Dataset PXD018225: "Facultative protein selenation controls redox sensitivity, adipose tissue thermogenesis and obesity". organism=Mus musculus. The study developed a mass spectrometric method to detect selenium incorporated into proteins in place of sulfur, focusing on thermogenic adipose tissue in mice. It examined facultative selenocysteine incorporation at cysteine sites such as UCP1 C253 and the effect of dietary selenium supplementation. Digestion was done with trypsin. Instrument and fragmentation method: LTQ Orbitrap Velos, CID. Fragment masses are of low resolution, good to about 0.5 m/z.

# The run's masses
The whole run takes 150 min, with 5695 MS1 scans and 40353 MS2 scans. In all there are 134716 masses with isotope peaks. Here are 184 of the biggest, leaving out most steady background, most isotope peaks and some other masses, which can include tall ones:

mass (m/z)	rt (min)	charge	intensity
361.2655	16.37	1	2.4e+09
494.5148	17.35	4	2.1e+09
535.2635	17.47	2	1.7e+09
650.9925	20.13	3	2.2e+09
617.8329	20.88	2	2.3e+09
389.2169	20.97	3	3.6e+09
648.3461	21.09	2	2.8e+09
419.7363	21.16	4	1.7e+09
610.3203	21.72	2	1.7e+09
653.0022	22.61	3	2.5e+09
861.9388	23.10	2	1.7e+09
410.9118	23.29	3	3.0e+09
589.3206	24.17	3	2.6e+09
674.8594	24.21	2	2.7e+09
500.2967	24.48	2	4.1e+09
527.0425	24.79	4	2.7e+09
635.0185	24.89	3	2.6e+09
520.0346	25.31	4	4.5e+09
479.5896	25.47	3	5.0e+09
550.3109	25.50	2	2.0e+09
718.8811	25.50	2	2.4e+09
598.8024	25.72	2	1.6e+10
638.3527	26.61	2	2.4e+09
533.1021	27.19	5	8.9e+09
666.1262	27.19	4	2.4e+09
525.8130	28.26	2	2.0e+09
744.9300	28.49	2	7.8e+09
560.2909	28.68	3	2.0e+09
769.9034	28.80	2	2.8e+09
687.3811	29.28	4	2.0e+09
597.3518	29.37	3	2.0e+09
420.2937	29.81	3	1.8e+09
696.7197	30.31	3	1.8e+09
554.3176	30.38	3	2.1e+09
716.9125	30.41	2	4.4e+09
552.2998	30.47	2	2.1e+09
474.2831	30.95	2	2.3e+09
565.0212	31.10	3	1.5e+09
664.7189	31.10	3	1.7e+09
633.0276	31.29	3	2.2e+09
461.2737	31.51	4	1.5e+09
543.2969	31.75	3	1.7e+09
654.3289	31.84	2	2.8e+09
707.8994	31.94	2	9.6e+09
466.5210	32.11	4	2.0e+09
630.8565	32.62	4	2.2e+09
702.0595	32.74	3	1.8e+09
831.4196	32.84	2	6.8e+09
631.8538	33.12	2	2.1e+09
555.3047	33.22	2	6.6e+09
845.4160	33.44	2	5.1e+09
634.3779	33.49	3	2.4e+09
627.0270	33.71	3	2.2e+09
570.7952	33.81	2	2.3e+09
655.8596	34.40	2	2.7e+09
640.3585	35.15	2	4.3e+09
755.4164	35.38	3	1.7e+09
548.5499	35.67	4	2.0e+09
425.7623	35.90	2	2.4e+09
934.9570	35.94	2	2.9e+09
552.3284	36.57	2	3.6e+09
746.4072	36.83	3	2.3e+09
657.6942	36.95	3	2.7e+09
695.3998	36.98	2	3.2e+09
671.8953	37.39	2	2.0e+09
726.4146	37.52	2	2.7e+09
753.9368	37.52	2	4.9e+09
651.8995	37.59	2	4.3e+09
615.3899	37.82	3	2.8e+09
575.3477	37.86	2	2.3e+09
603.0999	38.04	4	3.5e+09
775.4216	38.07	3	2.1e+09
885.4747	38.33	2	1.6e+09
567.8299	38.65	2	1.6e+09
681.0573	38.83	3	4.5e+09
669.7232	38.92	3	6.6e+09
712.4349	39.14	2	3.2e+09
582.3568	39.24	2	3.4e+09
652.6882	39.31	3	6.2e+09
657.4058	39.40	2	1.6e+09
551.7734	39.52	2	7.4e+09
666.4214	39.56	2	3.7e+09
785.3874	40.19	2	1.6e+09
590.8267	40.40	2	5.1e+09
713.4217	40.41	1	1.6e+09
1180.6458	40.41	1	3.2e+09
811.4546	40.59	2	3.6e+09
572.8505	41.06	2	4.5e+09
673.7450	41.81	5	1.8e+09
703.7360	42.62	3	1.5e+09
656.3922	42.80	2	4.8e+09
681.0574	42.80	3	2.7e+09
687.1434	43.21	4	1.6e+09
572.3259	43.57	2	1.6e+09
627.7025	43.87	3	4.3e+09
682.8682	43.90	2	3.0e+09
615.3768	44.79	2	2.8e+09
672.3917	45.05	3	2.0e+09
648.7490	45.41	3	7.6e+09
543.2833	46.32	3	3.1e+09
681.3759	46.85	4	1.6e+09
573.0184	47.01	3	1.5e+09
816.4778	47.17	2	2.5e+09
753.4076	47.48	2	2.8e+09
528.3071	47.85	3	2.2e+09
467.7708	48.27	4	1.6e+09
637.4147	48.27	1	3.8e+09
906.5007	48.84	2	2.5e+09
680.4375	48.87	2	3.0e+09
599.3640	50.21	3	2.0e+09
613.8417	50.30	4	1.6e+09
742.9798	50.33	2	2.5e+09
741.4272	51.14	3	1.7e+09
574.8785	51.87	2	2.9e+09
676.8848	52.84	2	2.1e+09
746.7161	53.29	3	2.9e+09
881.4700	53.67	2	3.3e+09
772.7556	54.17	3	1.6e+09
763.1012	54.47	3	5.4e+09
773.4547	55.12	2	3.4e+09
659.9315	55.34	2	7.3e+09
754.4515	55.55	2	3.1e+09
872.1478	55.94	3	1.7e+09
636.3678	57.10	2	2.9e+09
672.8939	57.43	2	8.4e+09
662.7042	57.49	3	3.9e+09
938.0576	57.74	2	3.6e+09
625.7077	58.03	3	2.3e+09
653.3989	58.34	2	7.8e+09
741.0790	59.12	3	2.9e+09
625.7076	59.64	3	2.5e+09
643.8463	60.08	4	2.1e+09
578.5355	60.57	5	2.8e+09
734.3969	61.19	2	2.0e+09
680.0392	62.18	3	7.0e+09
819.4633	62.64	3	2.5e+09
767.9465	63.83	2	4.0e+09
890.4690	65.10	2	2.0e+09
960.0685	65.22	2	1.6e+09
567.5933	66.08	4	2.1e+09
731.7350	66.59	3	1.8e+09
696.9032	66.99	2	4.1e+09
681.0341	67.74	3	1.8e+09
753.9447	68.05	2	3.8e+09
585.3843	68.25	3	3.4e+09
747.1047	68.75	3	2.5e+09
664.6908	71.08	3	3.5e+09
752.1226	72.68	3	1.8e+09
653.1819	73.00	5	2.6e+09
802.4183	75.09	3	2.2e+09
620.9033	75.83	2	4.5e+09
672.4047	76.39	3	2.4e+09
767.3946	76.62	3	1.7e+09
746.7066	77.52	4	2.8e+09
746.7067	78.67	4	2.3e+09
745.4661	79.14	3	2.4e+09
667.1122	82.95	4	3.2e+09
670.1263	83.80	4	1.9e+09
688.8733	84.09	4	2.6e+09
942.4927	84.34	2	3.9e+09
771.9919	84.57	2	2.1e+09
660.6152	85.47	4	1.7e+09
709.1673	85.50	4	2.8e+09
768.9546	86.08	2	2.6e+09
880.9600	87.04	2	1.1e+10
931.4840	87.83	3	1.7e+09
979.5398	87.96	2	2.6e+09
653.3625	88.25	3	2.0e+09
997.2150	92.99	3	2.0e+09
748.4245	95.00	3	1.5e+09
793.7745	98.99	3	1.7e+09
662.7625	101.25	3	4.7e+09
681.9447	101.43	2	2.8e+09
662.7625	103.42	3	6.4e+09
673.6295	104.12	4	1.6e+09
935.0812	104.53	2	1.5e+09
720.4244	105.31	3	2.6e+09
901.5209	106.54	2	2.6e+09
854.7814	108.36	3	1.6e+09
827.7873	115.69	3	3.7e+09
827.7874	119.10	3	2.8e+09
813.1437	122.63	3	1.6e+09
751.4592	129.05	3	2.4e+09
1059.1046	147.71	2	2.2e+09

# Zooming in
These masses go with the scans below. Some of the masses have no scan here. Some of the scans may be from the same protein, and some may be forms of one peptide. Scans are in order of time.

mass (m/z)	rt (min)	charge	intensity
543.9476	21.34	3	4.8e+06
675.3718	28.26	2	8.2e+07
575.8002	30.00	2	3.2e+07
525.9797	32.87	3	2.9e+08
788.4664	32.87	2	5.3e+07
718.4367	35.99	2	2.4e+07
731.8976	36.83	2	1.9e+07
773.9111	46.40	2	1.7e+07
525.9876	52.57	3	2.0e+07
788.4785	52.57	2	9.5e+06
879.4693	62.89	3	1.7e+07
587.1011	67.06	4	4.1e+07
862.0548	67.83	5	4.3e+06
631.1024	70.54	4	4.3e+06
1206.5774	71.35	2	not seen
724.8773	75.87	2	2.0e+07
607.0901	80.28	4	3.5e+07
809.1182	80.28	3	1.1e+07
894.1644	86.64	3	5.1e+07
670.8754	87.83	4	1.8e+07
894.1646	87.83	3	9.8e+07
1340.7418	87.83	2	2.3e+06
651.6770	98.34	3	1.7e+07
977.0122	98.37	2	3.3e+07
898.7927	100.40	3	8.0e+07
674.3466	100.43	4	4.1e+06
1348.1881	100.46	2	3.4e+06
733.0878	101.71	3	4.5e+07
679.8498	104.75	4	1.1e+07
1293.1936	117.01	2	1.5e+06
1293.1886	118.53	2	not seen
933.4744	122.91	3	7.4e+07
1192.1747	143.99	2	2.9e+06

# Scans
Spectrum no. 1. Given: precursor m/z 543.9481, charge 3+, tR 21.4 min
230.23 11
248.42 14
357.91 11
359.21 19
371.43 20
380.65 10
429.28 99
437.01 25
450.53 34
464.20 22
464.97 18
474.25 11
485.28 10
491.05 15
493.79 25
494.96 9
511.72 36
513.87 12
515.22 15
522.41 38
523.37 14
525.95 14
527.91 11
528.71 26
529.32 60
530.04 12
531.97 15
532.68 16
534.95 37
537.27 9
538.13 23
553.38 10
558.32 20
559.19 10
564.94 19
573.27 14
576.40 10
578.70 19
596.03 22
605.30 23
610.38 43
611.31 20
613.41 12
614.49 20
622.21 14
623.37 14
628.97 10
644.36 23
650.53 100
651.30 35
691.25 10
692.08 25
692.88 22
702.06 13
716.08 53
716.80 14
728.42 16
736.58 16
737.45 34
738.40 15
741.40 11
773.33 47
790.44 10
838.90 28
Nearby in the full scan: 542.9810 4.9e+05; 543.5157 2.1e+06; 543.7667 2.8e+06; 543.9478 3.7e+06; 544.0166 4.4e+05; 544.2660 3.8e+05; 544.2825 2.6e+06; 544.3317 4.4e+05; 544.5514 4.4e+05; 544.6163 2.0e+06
Assignment: [TMT6plex]-LRGGEDEAVC[Nethylmaleimide]AR
Confidence: 99%
Could also be: n/a
Source protein: Microtubule-associated protein 1S (Map1s, Q8C052)
Ions assigned:
ion	m/z
b6^2	429.28
b8^2	529.32
y6	773.33
b7^2	493.79
y5 or y11^2	644.36
b11^2	728.42
y4	573.27
b4	613.41
y3	474.25

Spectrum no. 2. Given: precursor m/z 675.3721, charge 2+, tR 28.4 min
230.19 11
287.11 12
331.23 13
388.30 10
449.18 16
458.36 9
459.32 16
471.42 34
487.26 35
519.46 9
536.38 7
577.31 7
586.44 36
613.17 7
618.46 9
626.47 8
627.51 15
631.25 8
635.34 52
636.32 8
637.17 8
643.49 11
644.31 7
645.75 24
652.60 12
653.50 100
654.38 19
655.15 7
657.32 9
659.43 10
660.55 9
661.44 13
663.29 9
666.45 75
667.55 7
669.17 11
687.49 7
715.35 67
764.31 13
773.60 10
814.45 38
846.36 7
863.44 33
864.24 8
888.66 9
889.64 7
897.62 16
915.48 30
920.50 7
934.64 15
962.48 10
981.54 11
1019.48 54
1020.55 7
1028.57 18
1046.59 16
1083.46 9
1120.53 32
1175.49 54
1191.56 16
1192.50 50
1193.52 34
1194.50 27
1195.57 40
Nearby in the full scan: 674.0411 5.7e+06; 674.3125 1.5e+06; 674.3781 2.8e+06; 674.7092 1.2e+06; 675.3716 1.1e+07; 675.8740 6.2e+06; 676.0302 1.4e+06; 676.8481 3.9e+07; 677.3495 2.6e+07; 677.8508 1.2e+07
Assignment: [TMT6plex]-TGVVEVTMER
Confidence: 99%
Could also be: n/a
Source protein: Interferon-inducible GTPase 1 (Iigp1, Q9QZ85)
Ions assigned:
ion	m/z
precursor-18^2	666.45
b5	715.35
y9	1019.48
b9	1175.49
y5	635.34
b6	814.45
b4	586.44
b3	487.26
y7	863.44
b7	915.48
b8-18	1028.57
b8	1046.59
a3	459.32
b1	331.23
y6	764.31
y2-17	287.11
y8	962.48
b2	388.30
y7 isotope	864.24
y5 isotope	636.32
a5	687.49
y4	536.38
y9 isotope	1020.55
y7-17	846.36

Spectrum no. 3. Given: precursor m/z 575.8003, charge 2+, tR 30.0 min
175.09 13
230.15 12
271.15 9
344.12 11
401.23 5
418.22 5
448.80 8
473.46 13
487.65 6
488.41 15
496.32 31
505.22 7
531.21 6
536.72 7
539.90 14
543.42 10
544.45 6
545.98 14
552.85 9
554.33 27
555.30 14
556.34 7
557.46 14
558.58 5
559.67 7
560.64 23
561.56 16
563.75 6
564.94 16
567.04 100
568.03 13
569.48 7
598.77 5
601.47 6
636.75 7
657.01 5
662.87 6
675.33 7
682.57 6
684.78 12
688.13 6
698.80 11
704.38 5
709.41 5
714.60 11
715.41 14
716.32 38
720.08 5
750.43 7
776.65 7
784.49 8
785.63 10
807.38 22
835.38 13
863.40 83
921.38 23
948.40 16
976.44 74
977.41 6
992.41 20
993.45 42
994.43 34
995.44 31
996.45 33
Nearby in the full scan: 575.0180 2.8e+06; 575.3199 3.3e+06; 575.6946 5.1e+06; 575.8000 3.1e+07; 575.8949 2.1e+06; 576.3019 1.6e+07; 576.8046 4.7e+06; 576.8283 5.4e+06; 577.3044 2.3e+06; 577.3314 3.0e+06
Assignment: [TMT6plex]-NGSC[Nethylmaleimide]FLR
Confidence: 99%
Could also be: n/a
Source protein: Probable phospholipid-transporting ATPase IIA (Atp9a, O70228)
Ions assigned:
ion	m/z
precursor-18^2	567.04
b5	863.40
b6	976.44
b4	716.32
y6	807.38
y1	175.09
a5	835.38
b1	344.12
y2-17	271.15
y5	750.43
b6 isotope	977.41
y3-17	418.22
b2	401.23

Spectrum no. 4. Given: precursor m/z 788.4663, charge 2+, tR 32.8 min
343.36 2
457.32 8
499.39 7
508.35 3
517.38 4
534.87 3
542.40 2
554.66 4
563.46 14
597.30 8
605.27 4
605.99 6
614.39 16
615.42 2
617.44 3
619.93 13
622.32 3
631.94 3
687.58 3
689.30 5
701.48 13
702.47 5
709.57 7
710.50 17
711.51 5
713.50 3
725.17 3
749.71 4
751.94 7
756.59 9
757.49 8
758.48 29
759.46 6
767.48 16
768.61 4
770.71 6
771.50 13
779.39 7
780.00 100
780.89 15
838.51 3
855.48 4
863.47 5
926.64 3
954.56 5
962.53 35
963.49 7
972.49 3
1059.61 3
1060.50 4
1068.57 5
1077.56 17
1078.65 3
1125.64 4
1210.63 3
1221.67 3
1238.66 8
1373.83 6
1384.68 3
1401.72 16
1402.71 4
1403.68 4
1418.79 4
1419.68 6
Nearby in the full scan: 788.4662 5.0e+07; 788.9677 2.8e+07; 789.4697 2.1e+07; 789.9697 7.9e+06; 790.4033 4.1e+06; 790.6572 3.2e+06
Assignment: [TMT6plex]-LRDVAAVNGLYR
Confidence: 99%
Could also be: n/a
Source protein: ER membrane protein complex subunit 10 (Emc10, Q3TAS6)
Ions assigned:
ion	m/z
y9	962.53
y10	1077.56
b3	614.39
b11	1401.72
b5-17	767.48
b9^2	563.46
b10^2	619.93
b11^2	701.48
a5	756.59
b3-17	597.30
b10	1238.66
b2	499.39
y9 isotope	963.49
a11	1373.83
y8	863.47
b7	954.56
b8	1068.57
b11 isotope	1402.71
b9	1125.64
y5-17	605.27
b5-17 isotope	768.61
b6	855.48
y10-17	1060.50
y10 isotope	1078.65
y5	622.32
b6-17	838.51
y10-18	1059.61
b11-17	1384.68
y4	508.35
b10-17	1221.67
y11^2	617.44
b4	713.50
b3 isotope	615.42
b1	343.36

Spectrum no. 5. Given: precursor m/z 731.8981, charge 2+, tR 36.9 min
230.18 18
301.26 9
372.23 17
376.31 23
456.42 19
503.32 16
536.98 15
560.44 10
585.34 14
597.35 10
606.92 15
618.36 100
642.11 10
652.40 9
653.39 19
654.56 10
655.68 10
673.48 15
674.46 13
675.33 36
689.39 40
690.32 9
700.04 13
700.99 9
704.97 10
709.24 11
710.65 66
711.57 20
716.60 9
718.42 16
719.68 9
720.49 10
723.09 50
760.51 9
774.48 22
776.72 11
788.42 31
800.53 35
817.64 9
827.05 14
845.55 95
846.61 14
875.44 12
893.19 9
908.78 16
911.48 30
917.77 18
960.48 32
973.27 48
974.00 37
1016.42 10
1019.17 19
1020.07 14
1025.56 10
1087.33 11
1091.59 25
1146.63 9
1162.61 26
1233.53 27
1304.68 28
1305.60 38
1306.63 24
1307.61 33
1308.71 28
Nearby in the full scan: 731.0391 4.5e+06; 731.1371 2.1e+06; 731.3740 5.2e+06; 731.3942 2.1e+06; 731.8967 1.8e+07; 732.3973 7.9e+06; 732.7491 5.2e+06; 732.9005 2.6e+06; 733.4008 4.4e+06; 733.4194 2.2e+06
Assignment: [TMT6plex]-AAMDAVC[Nethylmaleimide]AK[TMT6plex]
Confidence: 99%
Could also be: n/a
Source protein: N-alpha-acetyltransferase 40 (Naa40, Q8VE10)
Ions assigned:
ion	m/z
b4	618.36
y5	845.55
precursor-18^2	723.09
b5	689.39
y3	675.33
y6	960.48
b6	788.42
y8	1162.61
y7	1091.59
y1	376.31
y4	774.48
b2	372.23
b3	503.32
y5 isotope	846.61
b7	1016.42
b5 isotope	690.32
b1	301.26

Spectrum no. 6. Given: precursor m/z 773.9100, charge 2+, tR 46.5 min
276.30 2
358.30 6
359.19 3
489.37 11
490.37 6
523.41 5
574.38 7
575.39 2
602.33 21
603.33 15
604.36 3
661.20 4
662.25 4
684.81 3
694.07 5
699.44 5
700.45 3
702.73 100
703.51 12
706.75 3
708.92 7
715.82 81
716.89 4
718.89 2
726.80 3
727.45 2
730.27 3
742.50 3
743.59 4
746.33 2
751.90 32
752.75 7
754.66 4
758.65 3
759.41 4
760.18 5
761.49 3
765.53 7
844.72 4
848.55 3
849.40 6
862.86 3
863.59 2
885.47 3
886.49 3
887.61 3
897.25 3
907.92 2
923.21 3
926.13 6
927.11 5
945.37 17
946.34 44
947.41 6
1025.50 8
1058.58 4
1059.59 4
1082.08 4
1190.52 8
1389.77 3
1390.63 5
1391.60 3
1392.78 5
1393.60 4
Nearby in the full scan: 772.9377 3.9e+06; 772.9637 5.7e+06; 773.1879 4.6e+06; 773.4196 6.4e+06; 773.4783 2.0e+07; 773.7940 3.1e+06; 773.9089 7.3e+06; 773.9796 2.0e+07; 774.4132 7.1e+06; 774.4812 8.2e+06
Assignment: [TMT6plex]-QMLPPPPC[Nethylmaleimide]PGR
Confidence: 90%
Could also be: n/a
Source protein: SHC-transforming protein 1 (Shc1, P98083)
Ions assigned:
ion	m/z
b3	602.33
y8	945.37
b2	489.37
a8	1190.52
a3	574.38
b1	358.30
b4	699.44
y9	1058.58
b4 isotope	700.45
y7	848.55

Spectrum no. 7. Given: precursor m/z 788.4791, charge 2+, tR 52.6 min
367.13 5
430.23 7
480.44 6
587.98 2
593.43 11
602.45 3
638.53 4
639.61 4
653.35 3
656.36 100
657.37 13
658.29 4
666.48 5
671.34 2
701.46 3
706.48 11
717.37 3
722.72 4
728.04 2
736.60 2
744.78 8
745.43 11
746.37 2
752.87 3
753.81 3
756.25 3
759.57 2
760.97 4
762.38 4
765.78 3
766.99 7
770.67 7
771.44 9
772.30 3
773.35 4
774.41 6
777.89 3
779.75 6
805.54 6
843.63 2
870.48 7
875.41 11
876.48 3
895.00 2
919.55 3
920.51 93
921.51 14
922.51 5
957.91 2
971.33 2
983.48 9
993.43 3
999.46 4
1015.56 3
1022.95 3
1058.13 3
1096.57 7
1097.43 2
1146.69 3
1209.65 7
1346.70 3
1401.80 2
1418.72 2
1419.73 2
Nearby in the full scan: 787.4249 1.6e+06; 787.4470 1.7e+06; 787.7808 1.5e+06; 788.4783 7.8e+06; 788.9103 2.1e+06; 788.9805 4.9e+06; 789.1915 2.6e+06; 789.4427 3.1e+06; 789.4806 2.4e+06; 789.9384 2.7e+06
Assignment: [TMT6plex]-HLLLVDPEGVVR
Confidence: 99%
Could also be: n/a
Source protein: SHC-transforming protein 1 (Shc1, P98083) (or a close relative)
Ions assigned:
ion	m/z
y6	656.36
b6	920.51
b6 isotope	921.51
y6 isotope	657.37
b4	706.48
b3	593.43
y7	771.44
y9	983.48
y10	1096.57
y4	430.23
y11	1209.65
y8	870.48
b5	805.54
b2	480.44
b1	367.13
b8	1146.69
y7 isotope	772.30
b11	1401.80
y10 isotope	1097.43

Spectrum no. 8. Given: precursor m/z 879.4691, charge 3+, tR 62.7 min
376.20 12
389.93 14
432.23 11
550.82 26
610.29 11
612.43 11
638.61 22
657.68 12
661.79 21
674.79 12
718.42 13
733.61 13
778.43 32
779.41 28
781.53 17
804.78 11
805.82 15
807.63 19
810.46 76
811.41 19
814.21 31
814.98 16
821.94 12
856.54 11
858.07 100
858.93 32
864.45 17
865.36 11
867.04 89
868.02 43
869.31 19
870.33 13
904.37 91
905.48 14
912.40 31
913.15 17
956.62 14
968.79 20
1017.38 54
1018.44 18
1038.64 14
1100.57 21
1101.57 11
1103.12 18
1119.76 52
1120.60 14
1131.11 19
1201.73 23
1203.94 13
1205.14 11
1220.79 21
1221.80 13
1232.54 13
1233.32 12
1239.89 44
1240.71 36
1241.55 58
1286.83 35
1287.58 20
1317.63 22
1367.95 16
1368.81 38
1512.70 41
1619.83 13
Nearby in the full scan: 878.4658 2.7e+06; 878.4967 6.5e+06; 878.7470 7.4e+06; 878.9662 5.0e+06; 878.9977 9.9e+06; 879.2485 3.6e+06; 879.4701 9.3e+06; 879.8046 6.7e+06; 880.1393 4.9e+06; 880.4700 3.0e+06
Assignment: [TMT6plex]-SDENNDLPSSFTGYFK[TMT6plex]K[TMT6plex]
Confidence: 99%
Could also be: n/a
Source protein: Interferon-inducible GTPase 1 (Iigp1, Q9QZ85)
Ions assigned:
ion	m/z
b6	904.37
y11^2	867.04
y10^2	810.46
b7	1017.38
y5^2	550.82
y6	1201.73
y5	1100.57
b16^2	1131.11
b7 isotope	1018.44
y15^2	1103.12
y14^2	1038.64
b6 isotope	905.48
y8^2 or b11^2	718.42
y2	733.61
y10	1619.83
y1	376.20
y5 isotope	1101.57
b2	432.23

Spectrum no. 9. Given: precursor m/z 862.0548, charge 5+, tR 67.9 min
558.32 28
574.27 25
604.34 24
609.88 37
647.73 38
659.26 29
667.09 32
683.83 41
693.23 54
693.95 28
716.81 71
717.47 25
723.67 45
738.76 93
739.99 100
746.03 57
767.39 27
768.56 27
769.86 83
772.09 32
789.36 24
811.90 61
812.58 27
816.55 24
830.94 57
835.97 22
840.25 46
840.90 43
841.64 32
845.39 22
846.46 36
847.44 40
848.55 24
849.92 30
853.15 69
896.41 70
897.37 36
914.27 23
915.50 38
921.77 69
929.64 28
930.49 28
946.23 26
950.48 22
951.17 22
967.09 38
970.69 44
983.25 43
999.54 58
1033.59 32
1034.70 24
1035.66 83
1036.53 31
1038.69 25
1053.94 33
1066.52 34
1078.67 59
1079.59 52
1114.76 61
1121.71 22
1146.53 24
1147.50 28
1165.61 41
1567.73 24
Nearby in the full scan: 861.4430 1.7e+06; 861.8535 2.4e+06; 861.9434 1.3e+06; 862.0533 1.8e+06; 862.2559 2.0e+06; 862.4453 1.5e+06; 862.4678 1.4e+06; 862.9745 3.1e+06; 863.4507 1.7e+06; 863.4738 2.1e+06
Assignment: [TMT6plex]-EGK[TMT6plex]PVYISLPHFLHASPDVSEPIEGLHPNEDEHR as its M+2 isotope
Confidence: 98%
Could also be: n/a
Source protein: Platelet glycoprotein 4 (Cd36, Q08857)
Ions assigned:
ion	m/z
y18^2	1035.66
y7	896.41
y24^3 or b21^3	921.77
y20^2	1114.76
b9^2 or y12^2	723.67
b13^2	970.69
y7 isotope	897.37
b10^2 or y13^2	772.09
y8	1033.59
b8^2 or y11^2	667.09
y16^2	929.64
y21^3	789.36
b18^3	816.55
y8 isotope	1034.70
y9	1146.53
b12^2	914.27

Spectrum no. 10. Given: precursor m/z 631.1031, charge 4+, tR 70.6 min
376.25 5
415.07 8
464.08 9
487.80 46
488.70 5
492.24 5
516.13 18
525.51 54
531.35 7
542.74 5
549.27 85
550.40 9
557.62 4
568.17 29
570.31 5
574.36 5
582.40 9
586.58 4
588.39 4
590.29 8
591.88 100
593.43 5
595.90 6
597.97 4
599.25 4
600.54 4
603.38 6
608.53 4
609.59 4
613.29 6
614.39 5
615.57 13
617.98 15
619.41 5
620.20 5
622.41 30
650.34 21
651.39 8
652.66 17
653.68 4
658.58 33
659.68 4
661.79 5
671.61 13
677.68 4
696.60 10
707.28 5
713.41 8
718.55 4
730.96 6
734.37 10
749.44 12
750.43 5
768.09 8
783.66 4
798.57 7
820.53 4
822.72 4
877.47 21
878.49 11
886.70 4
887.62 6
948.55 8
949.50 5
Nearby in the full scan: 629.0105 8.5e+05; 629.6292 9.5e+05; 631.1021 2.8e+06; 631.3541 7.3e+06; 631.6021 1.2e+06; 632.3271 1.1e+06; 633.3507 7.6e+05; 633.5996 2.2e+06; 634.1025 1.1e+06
Assignment: [TMT6plex]-NK[TMT6plex]DAMSHFAIAGAVTGGLFR
Confidence: 99%
Could also be: n/a
Source protein: Complex I assembly factor TIMMDC1, mitochondrial (Timmdc1, Q8BUY5)
Ions assigned:
ion	m/z
b13^3	591.88
y5	549.27
b10^3	525.51
b15^3	658.58
b12^3	568.17
y6	650.34
y9	877.47
y7	749.44
y9 isotope	878.49
b17^3	696.60
b18^3	734.37
y5 isotope	550.40
y6 isotope	651.39
y10	948.55
y10 isotope	949.50
y7 isotope	750.43
y4	492.24
y8	820.53

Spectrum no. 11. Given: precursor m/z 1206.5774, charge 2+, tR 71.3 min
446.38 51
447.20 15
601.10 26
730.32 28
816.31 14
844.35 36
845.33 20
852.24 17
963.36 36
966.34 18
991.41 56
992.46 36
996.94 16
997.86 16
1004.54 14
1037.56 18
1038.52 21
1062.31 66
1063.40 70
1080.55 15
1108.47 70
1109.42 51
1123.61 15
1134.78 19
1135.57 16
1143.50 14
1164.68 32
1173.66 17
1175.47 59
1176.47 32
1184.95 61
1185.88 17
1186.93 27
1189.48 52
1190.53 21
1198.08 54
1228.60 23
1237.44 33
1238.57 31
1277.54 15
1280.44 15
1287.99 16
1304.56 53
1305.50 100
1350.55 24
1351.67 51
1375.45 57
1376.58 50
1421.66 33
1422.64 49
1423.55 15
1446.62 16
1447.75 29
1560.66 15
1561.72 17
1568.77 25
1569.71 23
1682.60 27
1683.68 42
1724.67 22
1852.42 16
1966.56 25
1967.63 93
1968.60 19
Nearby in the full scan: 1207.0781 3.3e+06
Assignment: [TMT6plex]-E[Dehydrated]MEENFALEAANYQDTIGR
Confidence: 40%
Could also be: [TMT6plex]-EME[Dehydrated]ENFALEAANYQDTIGR (confidence 40%); [TMT6plex]-EMEE[Dehydrated]NFALEAANYQDTIGR (confidence 5%)
Localization is not certain.
Source protein: Vimentin (Vim, P20152)
Ions assigned under the best match:
ion	m/z
y10	1108.47
b7	1062.31
b8	1175.47
b10	1375.45
b6	991.41
b9	1304.56
y4	446.38
y10 isotope	1109.42
b10 isotope	1376.58
a6	963.36
b6 isotope	992.46
b5	844.35
y13	1421.66
y11	1237.44
b8 isotope	1176.47
y11 isotope	1238.57
b4	730.32
b3	601.10
y14	1568.77
y12	1350.55
y14 isotope	1569.71
b5 isotope	845.33
y8	966.34
y9	1037.56
b12 isotope	1561.72
y7	852.24
b11	1446.62
y4 isotope	447.20
b12	1560.66
a5	816.31

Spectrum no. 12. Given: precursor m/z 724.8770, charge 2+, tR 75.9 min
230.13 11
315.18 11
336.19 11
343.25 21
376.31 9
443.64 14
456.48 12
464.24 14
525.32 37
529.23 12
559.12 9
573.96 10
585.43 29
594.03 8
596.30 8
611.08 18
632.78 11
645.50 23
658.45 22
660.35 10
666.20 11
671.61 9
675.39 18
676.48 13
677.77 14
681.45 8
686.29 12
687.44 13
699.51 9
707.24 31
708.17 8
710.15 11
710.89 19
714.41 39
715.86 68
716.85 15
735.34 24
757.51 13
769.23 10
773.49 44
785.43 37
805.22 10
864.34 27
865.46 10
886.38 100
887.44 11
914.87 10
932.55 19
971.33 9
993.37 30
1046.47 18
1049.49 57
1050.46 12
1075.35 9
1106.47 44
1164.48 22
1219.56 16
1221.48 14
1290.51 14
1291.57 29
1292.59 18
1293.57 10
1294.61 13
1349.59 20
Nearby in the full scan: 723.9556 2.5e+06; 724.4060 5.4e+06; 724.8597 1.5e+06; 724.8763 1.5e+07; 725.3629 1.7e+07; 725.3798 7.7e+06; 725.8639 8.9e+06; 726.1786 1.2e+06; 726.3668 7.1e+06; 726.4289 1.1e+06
Assignment: [TMT6plex]-LLEEAFNC[Nethylmaleimide]R
Confidence: 99%
Could also be: n/a
Source protein: Thimet oligopeptidase (Thop1, Q8C1A5)
Ions assigned:
ion	m/z
precursor-18^2	715.86
y8	1106.47
b4	714.41
b5	785.43
y7	993.37
b3	585.43
y6	864.34
y5	735.34
b1	343.25
b6	932.55
b7	1046.47
a1	315.18
y6 isotope	865.46

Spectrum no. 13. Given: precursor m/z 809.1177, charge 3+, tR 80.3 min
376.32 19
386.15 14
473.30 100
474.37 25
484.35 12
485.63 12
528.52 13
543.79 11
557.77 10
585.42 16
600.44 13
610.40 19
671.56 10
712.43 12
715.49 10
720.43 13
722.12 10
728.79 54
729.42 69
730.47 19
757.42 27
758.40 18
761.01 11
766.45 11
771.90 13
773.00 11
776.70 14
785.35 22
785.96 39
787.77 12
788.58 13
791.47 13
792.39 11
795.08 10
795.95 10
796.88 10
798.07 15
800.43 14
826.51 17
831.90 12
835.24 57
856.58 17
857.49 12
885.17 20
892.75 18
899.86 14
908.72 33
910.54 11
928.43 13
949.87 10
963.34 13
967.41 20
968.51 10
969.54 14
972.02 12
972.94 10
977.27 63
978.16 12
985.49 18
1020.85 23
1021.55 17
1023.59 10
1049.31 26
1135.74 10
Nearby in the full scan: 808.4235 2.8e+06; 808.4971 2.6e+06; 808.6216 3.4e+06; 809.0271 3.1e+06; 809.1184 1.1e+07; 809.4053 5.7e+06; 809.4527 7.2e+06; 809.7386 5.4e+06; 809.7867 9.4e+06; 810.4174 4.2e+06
Assignment: [TMT6plex]-VLEGHSDFINDLVFHPK[TMT6plex]
Confidence: 99%
Could also be: n/a
Source protein: Nucleoporin Nup37 (Nup37, Q9CWU9)
Ions assigned:
ion	m/z
y2	473.30
b15^2	977.27
b13^2	835.24
b11^2	728.79
b14^2	908.72
y4	757.42
y16^2	1049.31
y2 isotope	474.37
b12^2	785.35
b7	967.41
y3	610.40
y1	376.32
y5	856.58
y6	969.54
b7^2	484.35
y5 isotope	857.49
b10^2	671.56
b7 isotope	968.51
b8^2	557.77

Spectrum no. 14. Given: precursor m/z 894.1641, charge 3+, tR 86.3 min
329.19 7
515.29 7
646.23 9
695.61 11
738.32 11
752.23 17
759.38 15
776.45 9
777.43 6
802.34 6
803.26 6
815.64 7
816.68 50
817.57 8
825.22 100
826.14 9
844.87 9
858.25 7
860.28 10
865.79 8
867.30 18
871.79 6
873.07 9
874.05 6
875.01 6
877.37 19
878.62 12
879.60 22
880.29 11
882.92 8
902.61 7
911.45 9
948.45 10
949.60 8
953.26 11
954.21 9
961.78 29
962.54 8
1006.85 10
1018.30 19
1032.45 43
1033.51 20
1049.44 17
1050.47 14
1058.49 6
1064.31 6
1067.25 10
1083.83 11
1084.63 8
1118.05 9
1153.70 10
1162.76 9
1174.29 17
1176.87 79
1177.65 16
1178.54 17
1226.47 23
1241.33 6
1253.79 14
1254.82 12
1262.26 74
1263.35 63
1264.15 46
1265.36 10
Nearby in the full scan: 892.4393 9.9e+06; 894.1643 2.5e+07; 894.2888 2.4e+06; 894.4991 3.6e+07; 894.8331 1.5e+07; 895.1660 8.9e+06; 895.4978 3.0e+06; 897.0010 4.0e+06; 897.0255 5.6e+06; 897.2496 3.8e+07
Assignment: [TMT6plex]-VWMLTGDK[TMT6plex]LETATC[Nethylmaleimide]TAK[TMT6plex]
Confidence: 99%
Could also be: n/a
Source protein: Probable phospholipid-transporting ATPase IIA (Atp9a, O70228)
Ions assigned:
ion	m/z
y10^2	825.22
y16^2	1176.87
b10^2	816.68
b7	1032.45
y13^2	961.78
b7 isotope	1033.51
y14^2	1018.30
y5	877.37
b11^2	867.30
y7	1049.44
b9^2	752.23
y8	1178.54
b4	759.38
y7 isotope	1050.47
b13^2	953.26
y15^2	1083.83
b8^2	695.61
y6	948.45
b14^2	1067.25
b5 or y5-17	860.28
b3 or y9^2	646.23
y4	776.45
b15^2	1118.05
y12^2	911.45
y11^2	882.92
b1	329.19
b2	515.29
y4 isotope	777.43

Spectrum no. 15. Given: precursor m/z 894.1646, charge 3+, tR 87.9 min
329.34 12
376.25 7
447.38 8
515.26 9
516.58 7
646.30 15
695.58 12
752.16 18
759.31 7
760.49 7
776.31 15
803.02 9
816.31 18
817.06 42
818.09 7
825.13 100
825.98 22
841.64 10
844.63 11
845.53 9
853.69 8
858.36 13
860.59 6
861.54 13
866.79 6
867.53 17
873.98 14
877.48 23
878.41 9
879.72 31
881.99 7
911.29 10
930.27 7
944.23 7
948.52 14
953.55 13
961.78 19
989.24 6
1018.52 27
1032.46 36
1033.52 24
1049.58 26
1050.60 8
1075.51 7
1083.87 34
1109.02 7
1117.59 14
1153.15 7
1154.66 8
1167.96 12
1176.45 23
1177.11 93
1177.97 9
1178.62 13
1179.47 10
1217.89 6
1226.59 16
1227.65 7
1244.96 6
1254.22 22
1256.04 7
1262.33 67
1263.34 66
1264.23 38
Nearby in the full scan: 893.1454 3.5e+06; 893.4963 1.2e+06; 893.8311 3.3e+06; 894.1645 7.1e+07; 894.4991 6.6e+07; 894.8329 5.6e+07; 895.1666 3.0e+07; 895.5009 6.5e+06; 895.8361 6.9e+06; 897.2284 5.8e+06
Same precursor as scan 14, but 2 min later. Recurring here: scan 14's y7, y8, y10^2, y12^2, y13^2, y14^2, y15^2 and y16^2.
Assignment: [TMT6plex]-VWMLTGDK[TMT6plex]LETATC[Nethylmaleimide]TAK[TMT6plex]
Confidence: 99%
Could also be: n/a
Source protein: Probable phospholipid-transporting ATPase IIA (Atp9a, O70228)
Ions assigned:
ion	m/z
y10^2	825.13
y16^2	1177.11
b7	1032.46
y15^2	1083.87
y14^2	1018.52
y7	1049.58
b7 isotope	1033.52
y5	877.48
y13^2	961.78
b9^2	752.16
y4	776.31
b3 or y9^2	646.30
y6	948.52
b15^2	1117.59
y8	1178.62
b8^2	695.58
b1	329.34
y8 isotope	1179.47
y12^2	911.29
y5 isotope	878.41
b2	515.26
y7 isotope	1050.60
y2	447.38
b13-18^2	944.23
y1	376.25
b16^2	1153.15
b5	860.59

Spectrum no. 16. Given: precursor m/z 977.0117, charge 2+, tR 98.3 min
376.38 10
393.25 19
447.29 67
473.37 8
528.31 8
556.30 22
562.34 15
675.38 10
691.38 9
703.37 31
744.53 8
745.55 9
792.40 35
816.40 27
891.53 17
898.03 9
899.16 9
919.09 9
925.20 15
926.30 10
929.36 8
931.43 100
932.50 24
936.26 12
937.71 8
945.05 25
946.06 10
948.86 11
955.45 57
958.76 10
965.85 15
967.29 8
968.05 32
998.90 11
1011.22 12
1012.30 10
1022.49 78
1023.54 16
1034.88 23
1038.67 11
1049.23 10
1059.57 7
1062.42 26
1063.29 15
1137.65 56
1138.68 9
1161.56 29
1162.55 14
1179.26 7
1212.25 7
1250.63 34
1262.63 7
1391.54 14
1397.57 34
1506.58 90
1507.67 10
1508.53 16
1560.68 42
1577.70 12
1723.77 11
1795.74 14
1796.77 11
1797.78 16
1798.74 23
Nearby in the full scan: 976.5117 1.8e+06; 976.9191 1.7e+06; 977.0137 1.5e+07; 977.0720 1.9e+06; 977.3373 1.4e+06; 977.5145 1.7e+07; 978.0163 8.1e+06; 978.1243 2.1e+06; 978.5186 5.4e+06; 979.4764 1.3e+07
Assignment: [TMT6plex]-YYFLDMVTEDAK[TMT6plex]
Confidence: 99%
Could also be: n/a
Source protein: Interferon-inducible GTPase 1 (Iigp1, Q9QZ85)
Ions assigned:
ion	m/z
b5	931.43
b10	1506.58
y7	1022.49
y2	447.29
y8	1137.65
y11	1560.68
y5	792.40
y9	1250.63
y10	1397.57
precursor-18^2	968.05
b3	703.37
b7	1161.56
b4	816.40
b6	1062.42
b5 isotope	932.50
b2	556.30
b1	393.25
y6	891.53
y7 isotope	1023.54
y3	562.34
b6 isotope	1063.29
b9	1391.54
b7 isotope	1162.55
b11	1577.70
b10 isotope	1507.67
a3	675.38
y1	376.38
y8 isotope	1138.68
y4	691.38
a2	528.31
b8	1262.63

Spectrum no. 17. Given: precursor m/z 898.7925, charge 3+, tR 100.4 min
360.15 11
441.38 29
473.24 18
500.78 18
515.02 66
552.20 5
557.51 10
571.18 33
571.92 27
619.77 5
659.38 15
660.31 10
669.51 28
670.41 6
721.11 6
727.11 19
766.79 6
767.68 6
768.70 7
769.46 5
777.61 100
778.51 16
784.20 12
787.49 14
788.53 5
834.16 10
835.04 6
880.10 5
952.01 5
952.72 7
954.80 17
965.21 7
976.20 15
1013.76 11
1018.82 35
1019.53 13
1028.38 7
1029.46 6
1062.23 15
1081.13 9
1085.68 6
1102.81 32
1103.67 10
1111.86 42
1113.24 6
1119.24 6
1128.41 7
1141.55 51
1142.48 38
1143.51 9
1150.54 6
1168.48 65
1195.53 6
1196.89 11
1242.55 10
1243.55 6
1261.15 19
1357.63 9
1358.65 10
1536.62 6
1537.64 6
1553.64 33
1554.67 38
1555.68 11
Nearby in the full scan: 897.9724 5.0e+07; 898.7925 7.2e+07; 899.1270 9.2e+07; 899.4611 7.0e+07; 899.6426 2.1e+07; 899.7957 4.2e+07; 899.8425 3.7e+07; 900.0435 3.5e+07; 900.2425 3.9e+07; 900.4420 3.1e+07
Assignment: [TMT6plex]-THSNPDFLPVDNC[Nethylmaleimide]LQSVLGQR
Confidence: 99%
Could also be: n/a
Source protein: Striatin-interacting protein 1 (Strip1, Q8C079)
Ions assigned:
ion	m/z
y13^2	777.61
b7^2	515.02
b18^2	1168.48
b8	1141.55
b17^2	1111.86
b8 isotope	1142.48
y13 isotope	1554.67
b15^2	1018.82
b8^2	571.18
y13	1553.64
b6^2	441.38
b10^2 or b4	669.51
b11^2	727.11
y4	473.24
b14^2	954.80
y6	659.38
y7	787.49
b12^2	784.20
y17^2	1013.76
y3	360.15
b19^2	1196.89
y10	1242.55
y14^2	834.16
y11 isotope	1358.65
y11	1357.63
y16^2	965.21
b7	1028.38
y9	1128.41
y13-17	1536.62
y13-17 isotope	1537.64
y10 isotope	1243.55
b9^2	619.77
y7 isotope	788.53

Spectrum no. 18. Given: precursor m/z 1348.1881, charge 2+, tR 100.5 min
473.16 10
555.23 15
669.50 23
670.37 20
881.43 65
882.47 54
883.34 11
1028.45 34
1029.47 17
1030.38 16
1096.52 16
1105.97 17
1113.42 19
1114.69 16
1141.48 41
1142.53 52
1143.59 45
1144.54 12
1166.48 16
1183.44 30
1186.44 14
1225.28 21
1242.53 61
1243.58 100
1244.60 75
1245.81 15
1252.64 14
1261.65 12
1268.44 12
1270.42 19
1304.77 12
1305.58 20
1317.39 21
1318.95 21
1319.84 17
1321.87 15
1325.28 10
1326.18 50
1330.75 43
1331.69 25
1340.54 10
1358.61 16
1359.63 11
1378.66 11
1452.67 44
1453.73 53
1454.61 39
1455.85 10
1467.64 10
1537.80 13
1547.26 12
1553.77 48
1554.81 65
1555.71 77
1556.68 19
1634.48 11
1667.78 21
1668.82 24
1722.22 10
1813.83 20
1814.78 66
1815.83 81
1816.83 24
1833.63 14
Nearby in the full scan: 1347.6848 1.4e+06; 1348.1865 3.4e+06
Assignment: [TMT6plex]-THSNPDFLPVDNC[Nethylmaleimide]LQSVLGQR as its M+1 isotope
Confidence: 60%
Could also be: [TMT6plex]-THSNPDFLPVDNC[Nethylmaleimide]LQ[Deamidated]SVLGQR (confidence 15%); [TMT6plex]-THSNPDFLPVDN[Deamidated]C[Nethylmaleimide]LQSVLGQR (confidence 5%); [TMT6plex]-THSNPDFLPVDNC[Nethylmaleimide]LQSVLGQ[Deamidated]R (confidence 5%)
A deamidated peptide is hard to tell from a heavier isotope of the unmodified one.
Source protein: Striatin-interacting protein 1 (Strip1, Q8C079)
Ions assigned under the best match:
ion	m/z
b6	881.43
y10	1242.53
y13	1553.77
b11	1452.67
b8	1141.48
b7	1028.45
b10^2 or b4	669.50
y15	1813.83
b7 isotope	1029.47
b3	555.23
y11-17	1340.54
y4	473.16

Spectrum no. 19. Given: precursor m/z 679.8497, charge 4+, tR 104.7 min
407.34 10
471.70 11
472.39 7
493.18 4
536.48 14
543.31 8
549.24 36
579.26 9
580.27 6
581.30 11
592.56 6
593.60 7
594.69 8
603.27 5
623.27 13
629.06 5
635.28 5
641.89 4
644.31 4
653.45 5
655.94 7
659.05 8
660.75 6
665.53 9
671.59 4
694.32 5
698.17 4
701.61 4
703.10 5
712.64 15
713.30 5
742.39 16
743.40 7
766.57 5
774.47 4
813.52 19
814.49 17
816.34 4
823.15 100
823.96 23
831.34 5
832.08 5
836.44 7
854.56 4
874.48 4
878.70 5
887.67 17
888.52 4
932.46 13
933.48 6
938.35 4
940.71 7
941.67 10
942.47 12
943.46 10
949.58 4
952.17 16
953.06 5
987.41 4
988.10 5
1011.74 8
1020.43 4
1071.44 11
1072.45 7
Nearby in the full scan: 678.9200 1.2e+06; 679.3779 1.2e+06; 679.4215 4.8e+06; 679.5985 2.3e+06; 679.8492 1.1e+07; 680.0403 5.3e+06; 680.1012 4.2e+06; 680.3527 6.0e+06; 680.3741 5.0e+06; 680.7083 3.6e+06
Assignment: [TMT6plex]-SYVYAEEPNIDIHNFLGTFTR as its M+1 isotope
Confidence: 99%
Could also be: n/a
Source protein: Probable phospholipid-transporting ATPase IIA (Atp9a, O70228)
Ions assigned:
ion	m/z
y14^2	823.15
y14^3	549.24
b5	813.52
y15^2	887.67
y16^2	952.17
b4	742.39
b6	942.47
b7	1071.44
b6^2	471.70
y5	581.30
b5^2	407.34
b3	579.26
y17^3	659.05
b4 isotope	743.40
b7 isotope	1072.45
y10^2	603.27
y6	694.32
y13^2	774.47

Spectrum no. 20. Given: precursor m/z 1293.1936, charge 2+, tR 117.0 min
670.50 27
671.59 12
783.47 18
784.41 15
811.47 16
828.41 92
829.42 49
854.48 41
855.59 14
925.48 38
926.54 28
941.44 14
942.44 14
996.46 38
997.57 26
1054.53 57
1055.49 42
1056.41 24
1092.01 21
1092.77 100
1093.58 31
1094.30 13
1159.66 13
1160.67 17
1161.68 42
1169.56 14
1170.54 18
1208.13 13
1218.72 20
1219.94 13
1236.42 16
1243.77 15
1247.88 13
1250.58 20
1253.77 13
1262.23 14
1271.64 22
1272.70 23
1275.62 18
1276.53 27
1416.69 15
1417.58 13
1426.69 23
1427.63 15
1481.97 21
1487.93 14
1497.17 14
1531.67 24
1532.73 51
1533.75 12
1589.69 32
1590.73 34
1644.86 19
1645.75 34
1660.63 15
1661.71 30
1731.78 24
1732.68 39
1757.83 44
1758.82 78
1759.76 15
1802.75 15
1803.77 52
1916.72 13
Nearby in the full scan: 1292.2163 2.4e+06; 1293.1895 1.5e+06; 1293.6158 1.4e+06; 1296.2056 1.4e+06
Assignment: [TMT6plex]-VVNQLAAAYEQDLLPGGC[Nethylmaleimide]TLR
Confidence: 99%
Could also be: n/a
Source protein: Mitochondrial disaggregase (Clpb, Q60649)
Ions assigned:
ion	m/z
y7	828.41
y9	1054.53
y7 isotope	829.42
b14	1757.83
y9 isotope	1055.49
b6	854.48
b8	996.46
b7	925.48
y13 isotope	1590.73
y13	1589.69
b7 isotope	926.54
b4	670.50
b8 isotope	997.57
b12	1531.67
y15	1731.78
y12	1426.69
b10-17	1271.64
b13	1644.86
b5	783.47
y16	1802.75
y14	1660.63
b11	1416.69
y12 isotope	1427.63
b6 isotope	855.59
y8	941.44
y10	1169.56
b11 isotope	1417.58
b9	1159.66
b4 isotope	671.59

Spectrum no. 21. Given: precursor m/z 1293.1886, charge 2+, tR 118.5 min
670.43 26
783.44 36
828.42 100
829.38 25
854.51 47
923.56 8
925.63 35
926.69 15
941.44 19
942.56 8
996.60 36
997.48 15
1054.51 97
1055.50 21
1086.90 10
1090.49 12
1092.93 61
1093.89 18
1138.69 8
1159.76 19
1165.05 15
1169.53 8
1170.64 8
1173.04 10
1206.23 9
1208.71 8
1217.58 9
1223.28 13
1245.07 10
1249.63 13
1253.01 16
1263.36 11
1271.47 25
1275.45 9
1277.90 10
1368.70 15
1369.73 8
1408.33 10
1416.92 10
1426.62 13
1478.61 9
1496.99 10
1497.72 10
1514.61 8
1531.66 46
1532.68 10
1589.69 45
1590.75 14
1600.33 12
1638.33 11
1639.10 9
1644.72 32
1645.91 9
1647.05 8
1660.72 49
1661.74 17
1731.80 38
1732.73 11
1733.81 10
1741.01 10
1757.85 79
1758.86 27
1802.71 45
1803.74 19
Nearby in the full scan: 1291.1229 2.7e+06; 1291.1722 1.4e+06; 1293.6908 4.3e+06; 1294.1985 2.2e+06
The same precursor as scan 20, but 2 min later. The peaks in common include that scan's y8, y9, y10, y12, y13, y14, y15 and y16.
Assignment: [TMT6plex]-VVNQLAAAYEQDLLPGGC[Nethylmaleimide]TLR
Confidence: 99%
Could also be: n/a
Source protein: Mitochondrial disaggregase (Clpb, Q60649)
Ions assigned:
ion	m/z
y7	828.42
y9	1054.51
b14	1757.85
y14	1660.72
b6	854.51
b12	1531.66
y16	1802.71
y13	1589.69
y15	1731.80
b5	783.44
b8	996.60
b7	925.63
b13	1644.72
b14 isotope	1758.86
b4	670.43
y7 isotope	829.38
y9 isotope	1055.50
y16 isotope	1803.74
y8	941.44
b9	1159.76
y14 isotope	1661.74
b8 isotope	997.48
b7 isotope	926.69
y13 isotope	1590.75
y12	1426.62
y15 isotope	1732.73
b12 isotope	1532.68
b14-17	1741.01
b13 isotope	1645.91
y10	1169.53
y8 isotope	942.56
y8-18	923.56

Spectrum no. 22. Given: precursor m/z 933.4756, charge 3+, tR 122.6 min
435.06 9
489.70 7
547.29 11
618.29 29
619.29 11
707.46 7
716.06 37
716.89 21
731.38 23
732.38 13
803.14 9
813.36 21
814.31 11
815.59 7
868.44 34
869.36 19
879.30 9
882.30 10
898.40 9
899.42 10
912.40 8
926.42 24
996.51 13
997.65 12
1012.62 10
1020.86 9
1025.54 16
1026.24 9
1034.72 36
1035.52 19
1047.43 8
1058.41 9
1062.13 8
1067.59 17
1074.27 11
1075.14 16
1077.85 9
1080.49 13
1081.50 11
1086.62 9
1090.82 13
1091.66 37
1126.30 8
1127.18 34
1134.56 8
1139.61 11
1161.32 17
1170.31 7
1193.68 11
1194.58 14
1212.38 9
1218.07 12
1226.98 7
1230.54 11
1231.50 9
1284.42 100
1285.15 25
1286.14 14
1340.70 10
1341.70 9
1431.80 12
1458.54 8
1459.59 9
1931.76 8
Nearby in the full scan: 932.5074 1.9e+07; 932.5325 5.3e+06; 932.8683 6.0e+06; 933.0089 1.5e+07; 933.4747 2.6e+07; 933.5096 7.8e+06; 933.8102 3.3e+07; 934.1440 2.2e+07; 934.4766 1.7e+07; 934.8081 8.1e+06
Assignment: [TMT6plex]-QVC[Nethylmaleimide]QLPGLFC[Nethylmaleimide]YAQHIASIDGR
Confidence: 99%
Could also be: n/a
Source protein: Mitochondrial carrier homolog 2 (Mtch2, Q791V5)
Ions assigned:
ion	m/z
b19^2	1284.42
b14^2	1034.72
y8	868.44
y6	618.29
b5	926.42
y7	731.38
b4	813.36
y8 isotope	869.36
y10	1067.59
b14-18^2	1025.54
y7 isotope	732.38
b7	1080.49
y9	996.51
b18-17^2 or b18-18^2	1218.07
b4 isotope	814.31
y11	1230.54
y5	547.29
b7 isotope	1081.50
y6 isotope	619.29
b8	1193.68
b9	1340.70
b9 isotope	1341.70
y11 isotope	1231.50
y12 isotope	1459.59
y12	1458.54
b16^2	1126.30
b17^2	1170.31
b18^2	1226.98
y9-18^2	489.70

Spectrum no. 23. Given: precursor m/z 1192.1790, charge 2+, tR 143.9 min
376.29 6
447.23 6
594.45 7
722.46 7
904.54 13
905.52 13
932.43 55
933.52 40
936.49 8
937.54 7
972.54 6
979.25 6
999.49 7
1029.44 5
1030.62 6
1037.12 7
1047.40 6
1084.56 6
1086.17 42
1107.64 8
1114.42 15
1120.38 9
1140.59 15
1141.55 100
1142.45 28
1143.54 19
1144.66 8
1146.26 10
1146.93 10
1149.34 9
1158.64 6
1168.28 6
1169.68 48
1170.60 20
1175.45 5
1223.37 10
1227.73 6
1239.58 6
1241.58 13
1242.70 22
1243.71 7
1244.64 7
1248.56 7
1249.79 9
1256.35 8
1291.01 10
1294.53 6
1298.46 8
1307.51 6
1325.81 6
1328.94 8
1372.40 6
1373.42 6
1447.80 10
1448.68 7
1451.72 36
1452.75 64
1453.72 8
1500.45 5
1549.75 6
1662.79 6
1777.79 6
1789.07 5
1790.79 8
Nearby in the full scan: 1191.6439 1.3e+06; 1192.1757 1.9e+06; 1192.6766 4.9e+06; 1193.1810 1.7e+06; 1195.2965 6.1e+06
Assignment: [TMT6plex]-TYLD[Dehydrated]VEPITGFTLQFAK[TMT6plex]
Confidence: 40%
Could also be: [TMT6plex]-TYLDVE[Dehydrated]PITGFTLQFAK[TMT6plex] (confidence 25%); [TMT6plex]-T[Dehydrated]YLDVEPITGFTLQFAK[TMT6plex] (confidence 20%)
Localization is not certain.
Source protein: Platelet glycoprotein 4 (Cd36, Q08857)
Ions assigned under the best match:
ion	m/z
b6	932.43
b6 isotope	933.52
y11	1451.72
y8	1140.59
y9	1241.58
a6	904.54
b11	1447.80
y6	936.49
b11 isotope	1448.68
y3	594.45
y4	722.46
y13-17	1662.79
y2	447.23
y1	376.29
b7	1029.44

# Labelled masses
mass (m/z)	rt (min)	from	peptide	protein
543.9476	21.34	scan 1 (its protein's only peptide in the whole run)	[TMT6plex]-LRGGEDEAVC[Nethylmaleimide]AR	Map1s (rests on one peptide)
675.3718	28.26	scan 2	[TMT6plex]-TGVVEVTMER	Iigp1
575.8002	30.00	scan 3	[TMT6plex]-NGSC[Nethylmaleimide]FLR	Atp9a
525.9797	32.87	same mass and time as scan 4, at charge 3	[TMT6plex]-LRDVAAVNGLYR	Emc10
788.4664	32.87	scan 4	[TMT6plex]-LRDVAAVNGLYR	Emc10
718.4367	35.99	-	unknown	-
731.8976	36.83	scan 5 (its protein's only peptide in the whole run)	[TMT6plex]-AAMDAVC[Nethylmaleimide]AK[TMT6plex]	Naa40 (rests on one peptide)
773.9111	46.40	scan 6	[TMT6plex]-QMLPPPPC[Nethylmaleimide]PGR	Shc1
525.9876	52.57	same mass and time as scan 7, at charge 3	[TMT6plex]-HLLLVDPEGVVR	Shc1 (or a close relative)
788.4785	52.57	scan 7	[TMT6plex]-HLLLVDPEGVVR	Shc1 (or a close relative)
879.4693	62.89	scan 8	[TMT6plex]-SDENNDLPSSFTGYFK[TMT6plex]K[TMT6plex]	Iigp1
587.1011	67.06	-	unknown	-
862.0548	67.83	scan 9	[TMT6plex]-EGK[TMT6plex]PVYISLPHFLHASPDVSEPIEGLHPNEDEHR as its M+2 isotope	Cd36
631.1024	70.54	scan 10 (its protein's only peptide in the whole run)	[TMT6plex]-NK[TMT6plex]DAMSHFAIAGAVTGGLFR	Timmdc1 (rests on one peptide)
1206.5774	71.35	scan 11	[TMT6plex]-E[Dehydrated]MEENFALEAANYQDTIGR (site uncertain)	Vim
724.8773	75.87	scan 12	[TMT6plex]-LLEEAFNC[Nethylmaleimide]R	Thop1
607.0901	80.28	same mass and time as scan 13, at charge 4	[TMT6plex]-VLEGHSDFINDLVFHPK[TMT6plex]	Nup37
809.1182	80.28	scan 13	[TMT6plex]-VLEGHSDFINDLVFHPK[TMT6plex]	Nup37
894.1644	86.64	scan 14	[TMT6plex]-VWMLTGDK[TMT6plex]LETATC[Nethylmaleimide]TAK[TMT6plex]	Atp9a
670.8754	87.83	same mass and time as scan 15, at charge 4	[TMT6plex]-VWMLTGDK[TMT6plex]LETATC[Nethylmaleimide]TAK[TMT6plex]	Atp9a
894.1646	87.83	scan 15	[TMT6plex]-VWMLTGDK[TMT6plex]LETATC[Nethylmaleimide]TAK[TMT6plex]	Atp9a
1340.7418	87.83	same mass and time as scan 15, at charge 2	[TMT6plex]-VWMLTGDK[TMT6plex]LETATC[Nethylmaleimide]TAK[TMT6plex]	Atp9a
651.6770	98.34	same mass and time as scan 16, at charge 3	[TMT6plex]-YYFLDMVTEDAK[TMT6plex]	Iigp1
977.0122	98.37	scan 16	[TMT6plex]-YYFLDMVTEDAK[TMT6plex]	Iigp1
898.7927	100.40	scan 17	[TMT6plex]-THSNPDFLPVDNC[Nethylmaleimide]LQSVLGQR	Strip1
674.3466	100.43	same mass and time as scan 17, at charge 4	[TMT6plex]-THSNPDFLPVDNC[Nethylmaleimide]LQSVLGQR	Strip1
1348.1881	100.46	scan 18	[TMT6plex]-THSNPDFLPVDNC[Nethylmaleimide]LQSVLGQR as its M+1 isotope (uncertain)	Strip1
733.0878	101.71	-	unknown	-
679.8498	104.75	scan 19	[TMT6plex]-SYVYAEEPNIDIHNFLGTFTR as its M+1 isotope	Atp9a
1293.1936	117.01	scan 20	[TMT6plex]-VVNQLAAAYEQDLLPGGC[Nethylmaleimide]TLR	Clpb
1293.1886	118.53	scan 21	[TMT6plex]-VVNQLAAAYEQDLLPGGC[Nethylmaleimide]TLR	Clpb
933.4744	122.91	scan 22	[TMT6plex]-QVC[Nethylmaleimide]QLPGLFC[Nethylmaleimide]YAQHIASIDGR	Mtch2
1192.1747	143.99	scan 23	[TMT6plex]-TYLD[Dehydrated]VEPITGFTLQFAK[TMT6plex] (site uncertain)	Cd36

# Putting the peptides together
- Scans 2, 8 and 16: 3 peptides of Interferon-inducible GTPase 1 (Iigp1, Q9QZ85). These scans cover residues 10-26, 102-111 and 392-403 of its 413 residues.
- Scans 3, 14, 15 and 19: 3 peptides of Probable phospholipid-transporting ATPase IIA (Atp9a, O70228). These scans cover residues 182-188, 221-241 and 673-689 of its 1047 residues.
- Scans 6 and 7: 2 peptides of SHC-transforming protein 1 (Shc1, P98083). These scans cover residues 405-415 and 528-539 of its 579 residues. 1 of the peptides could also come from a close relative.
- Scans 9 and 23: 2 peptides of Platelet glycoprotein 4 (Cd36, Q08857). These scans cover residues 335-385 of its 472 residues.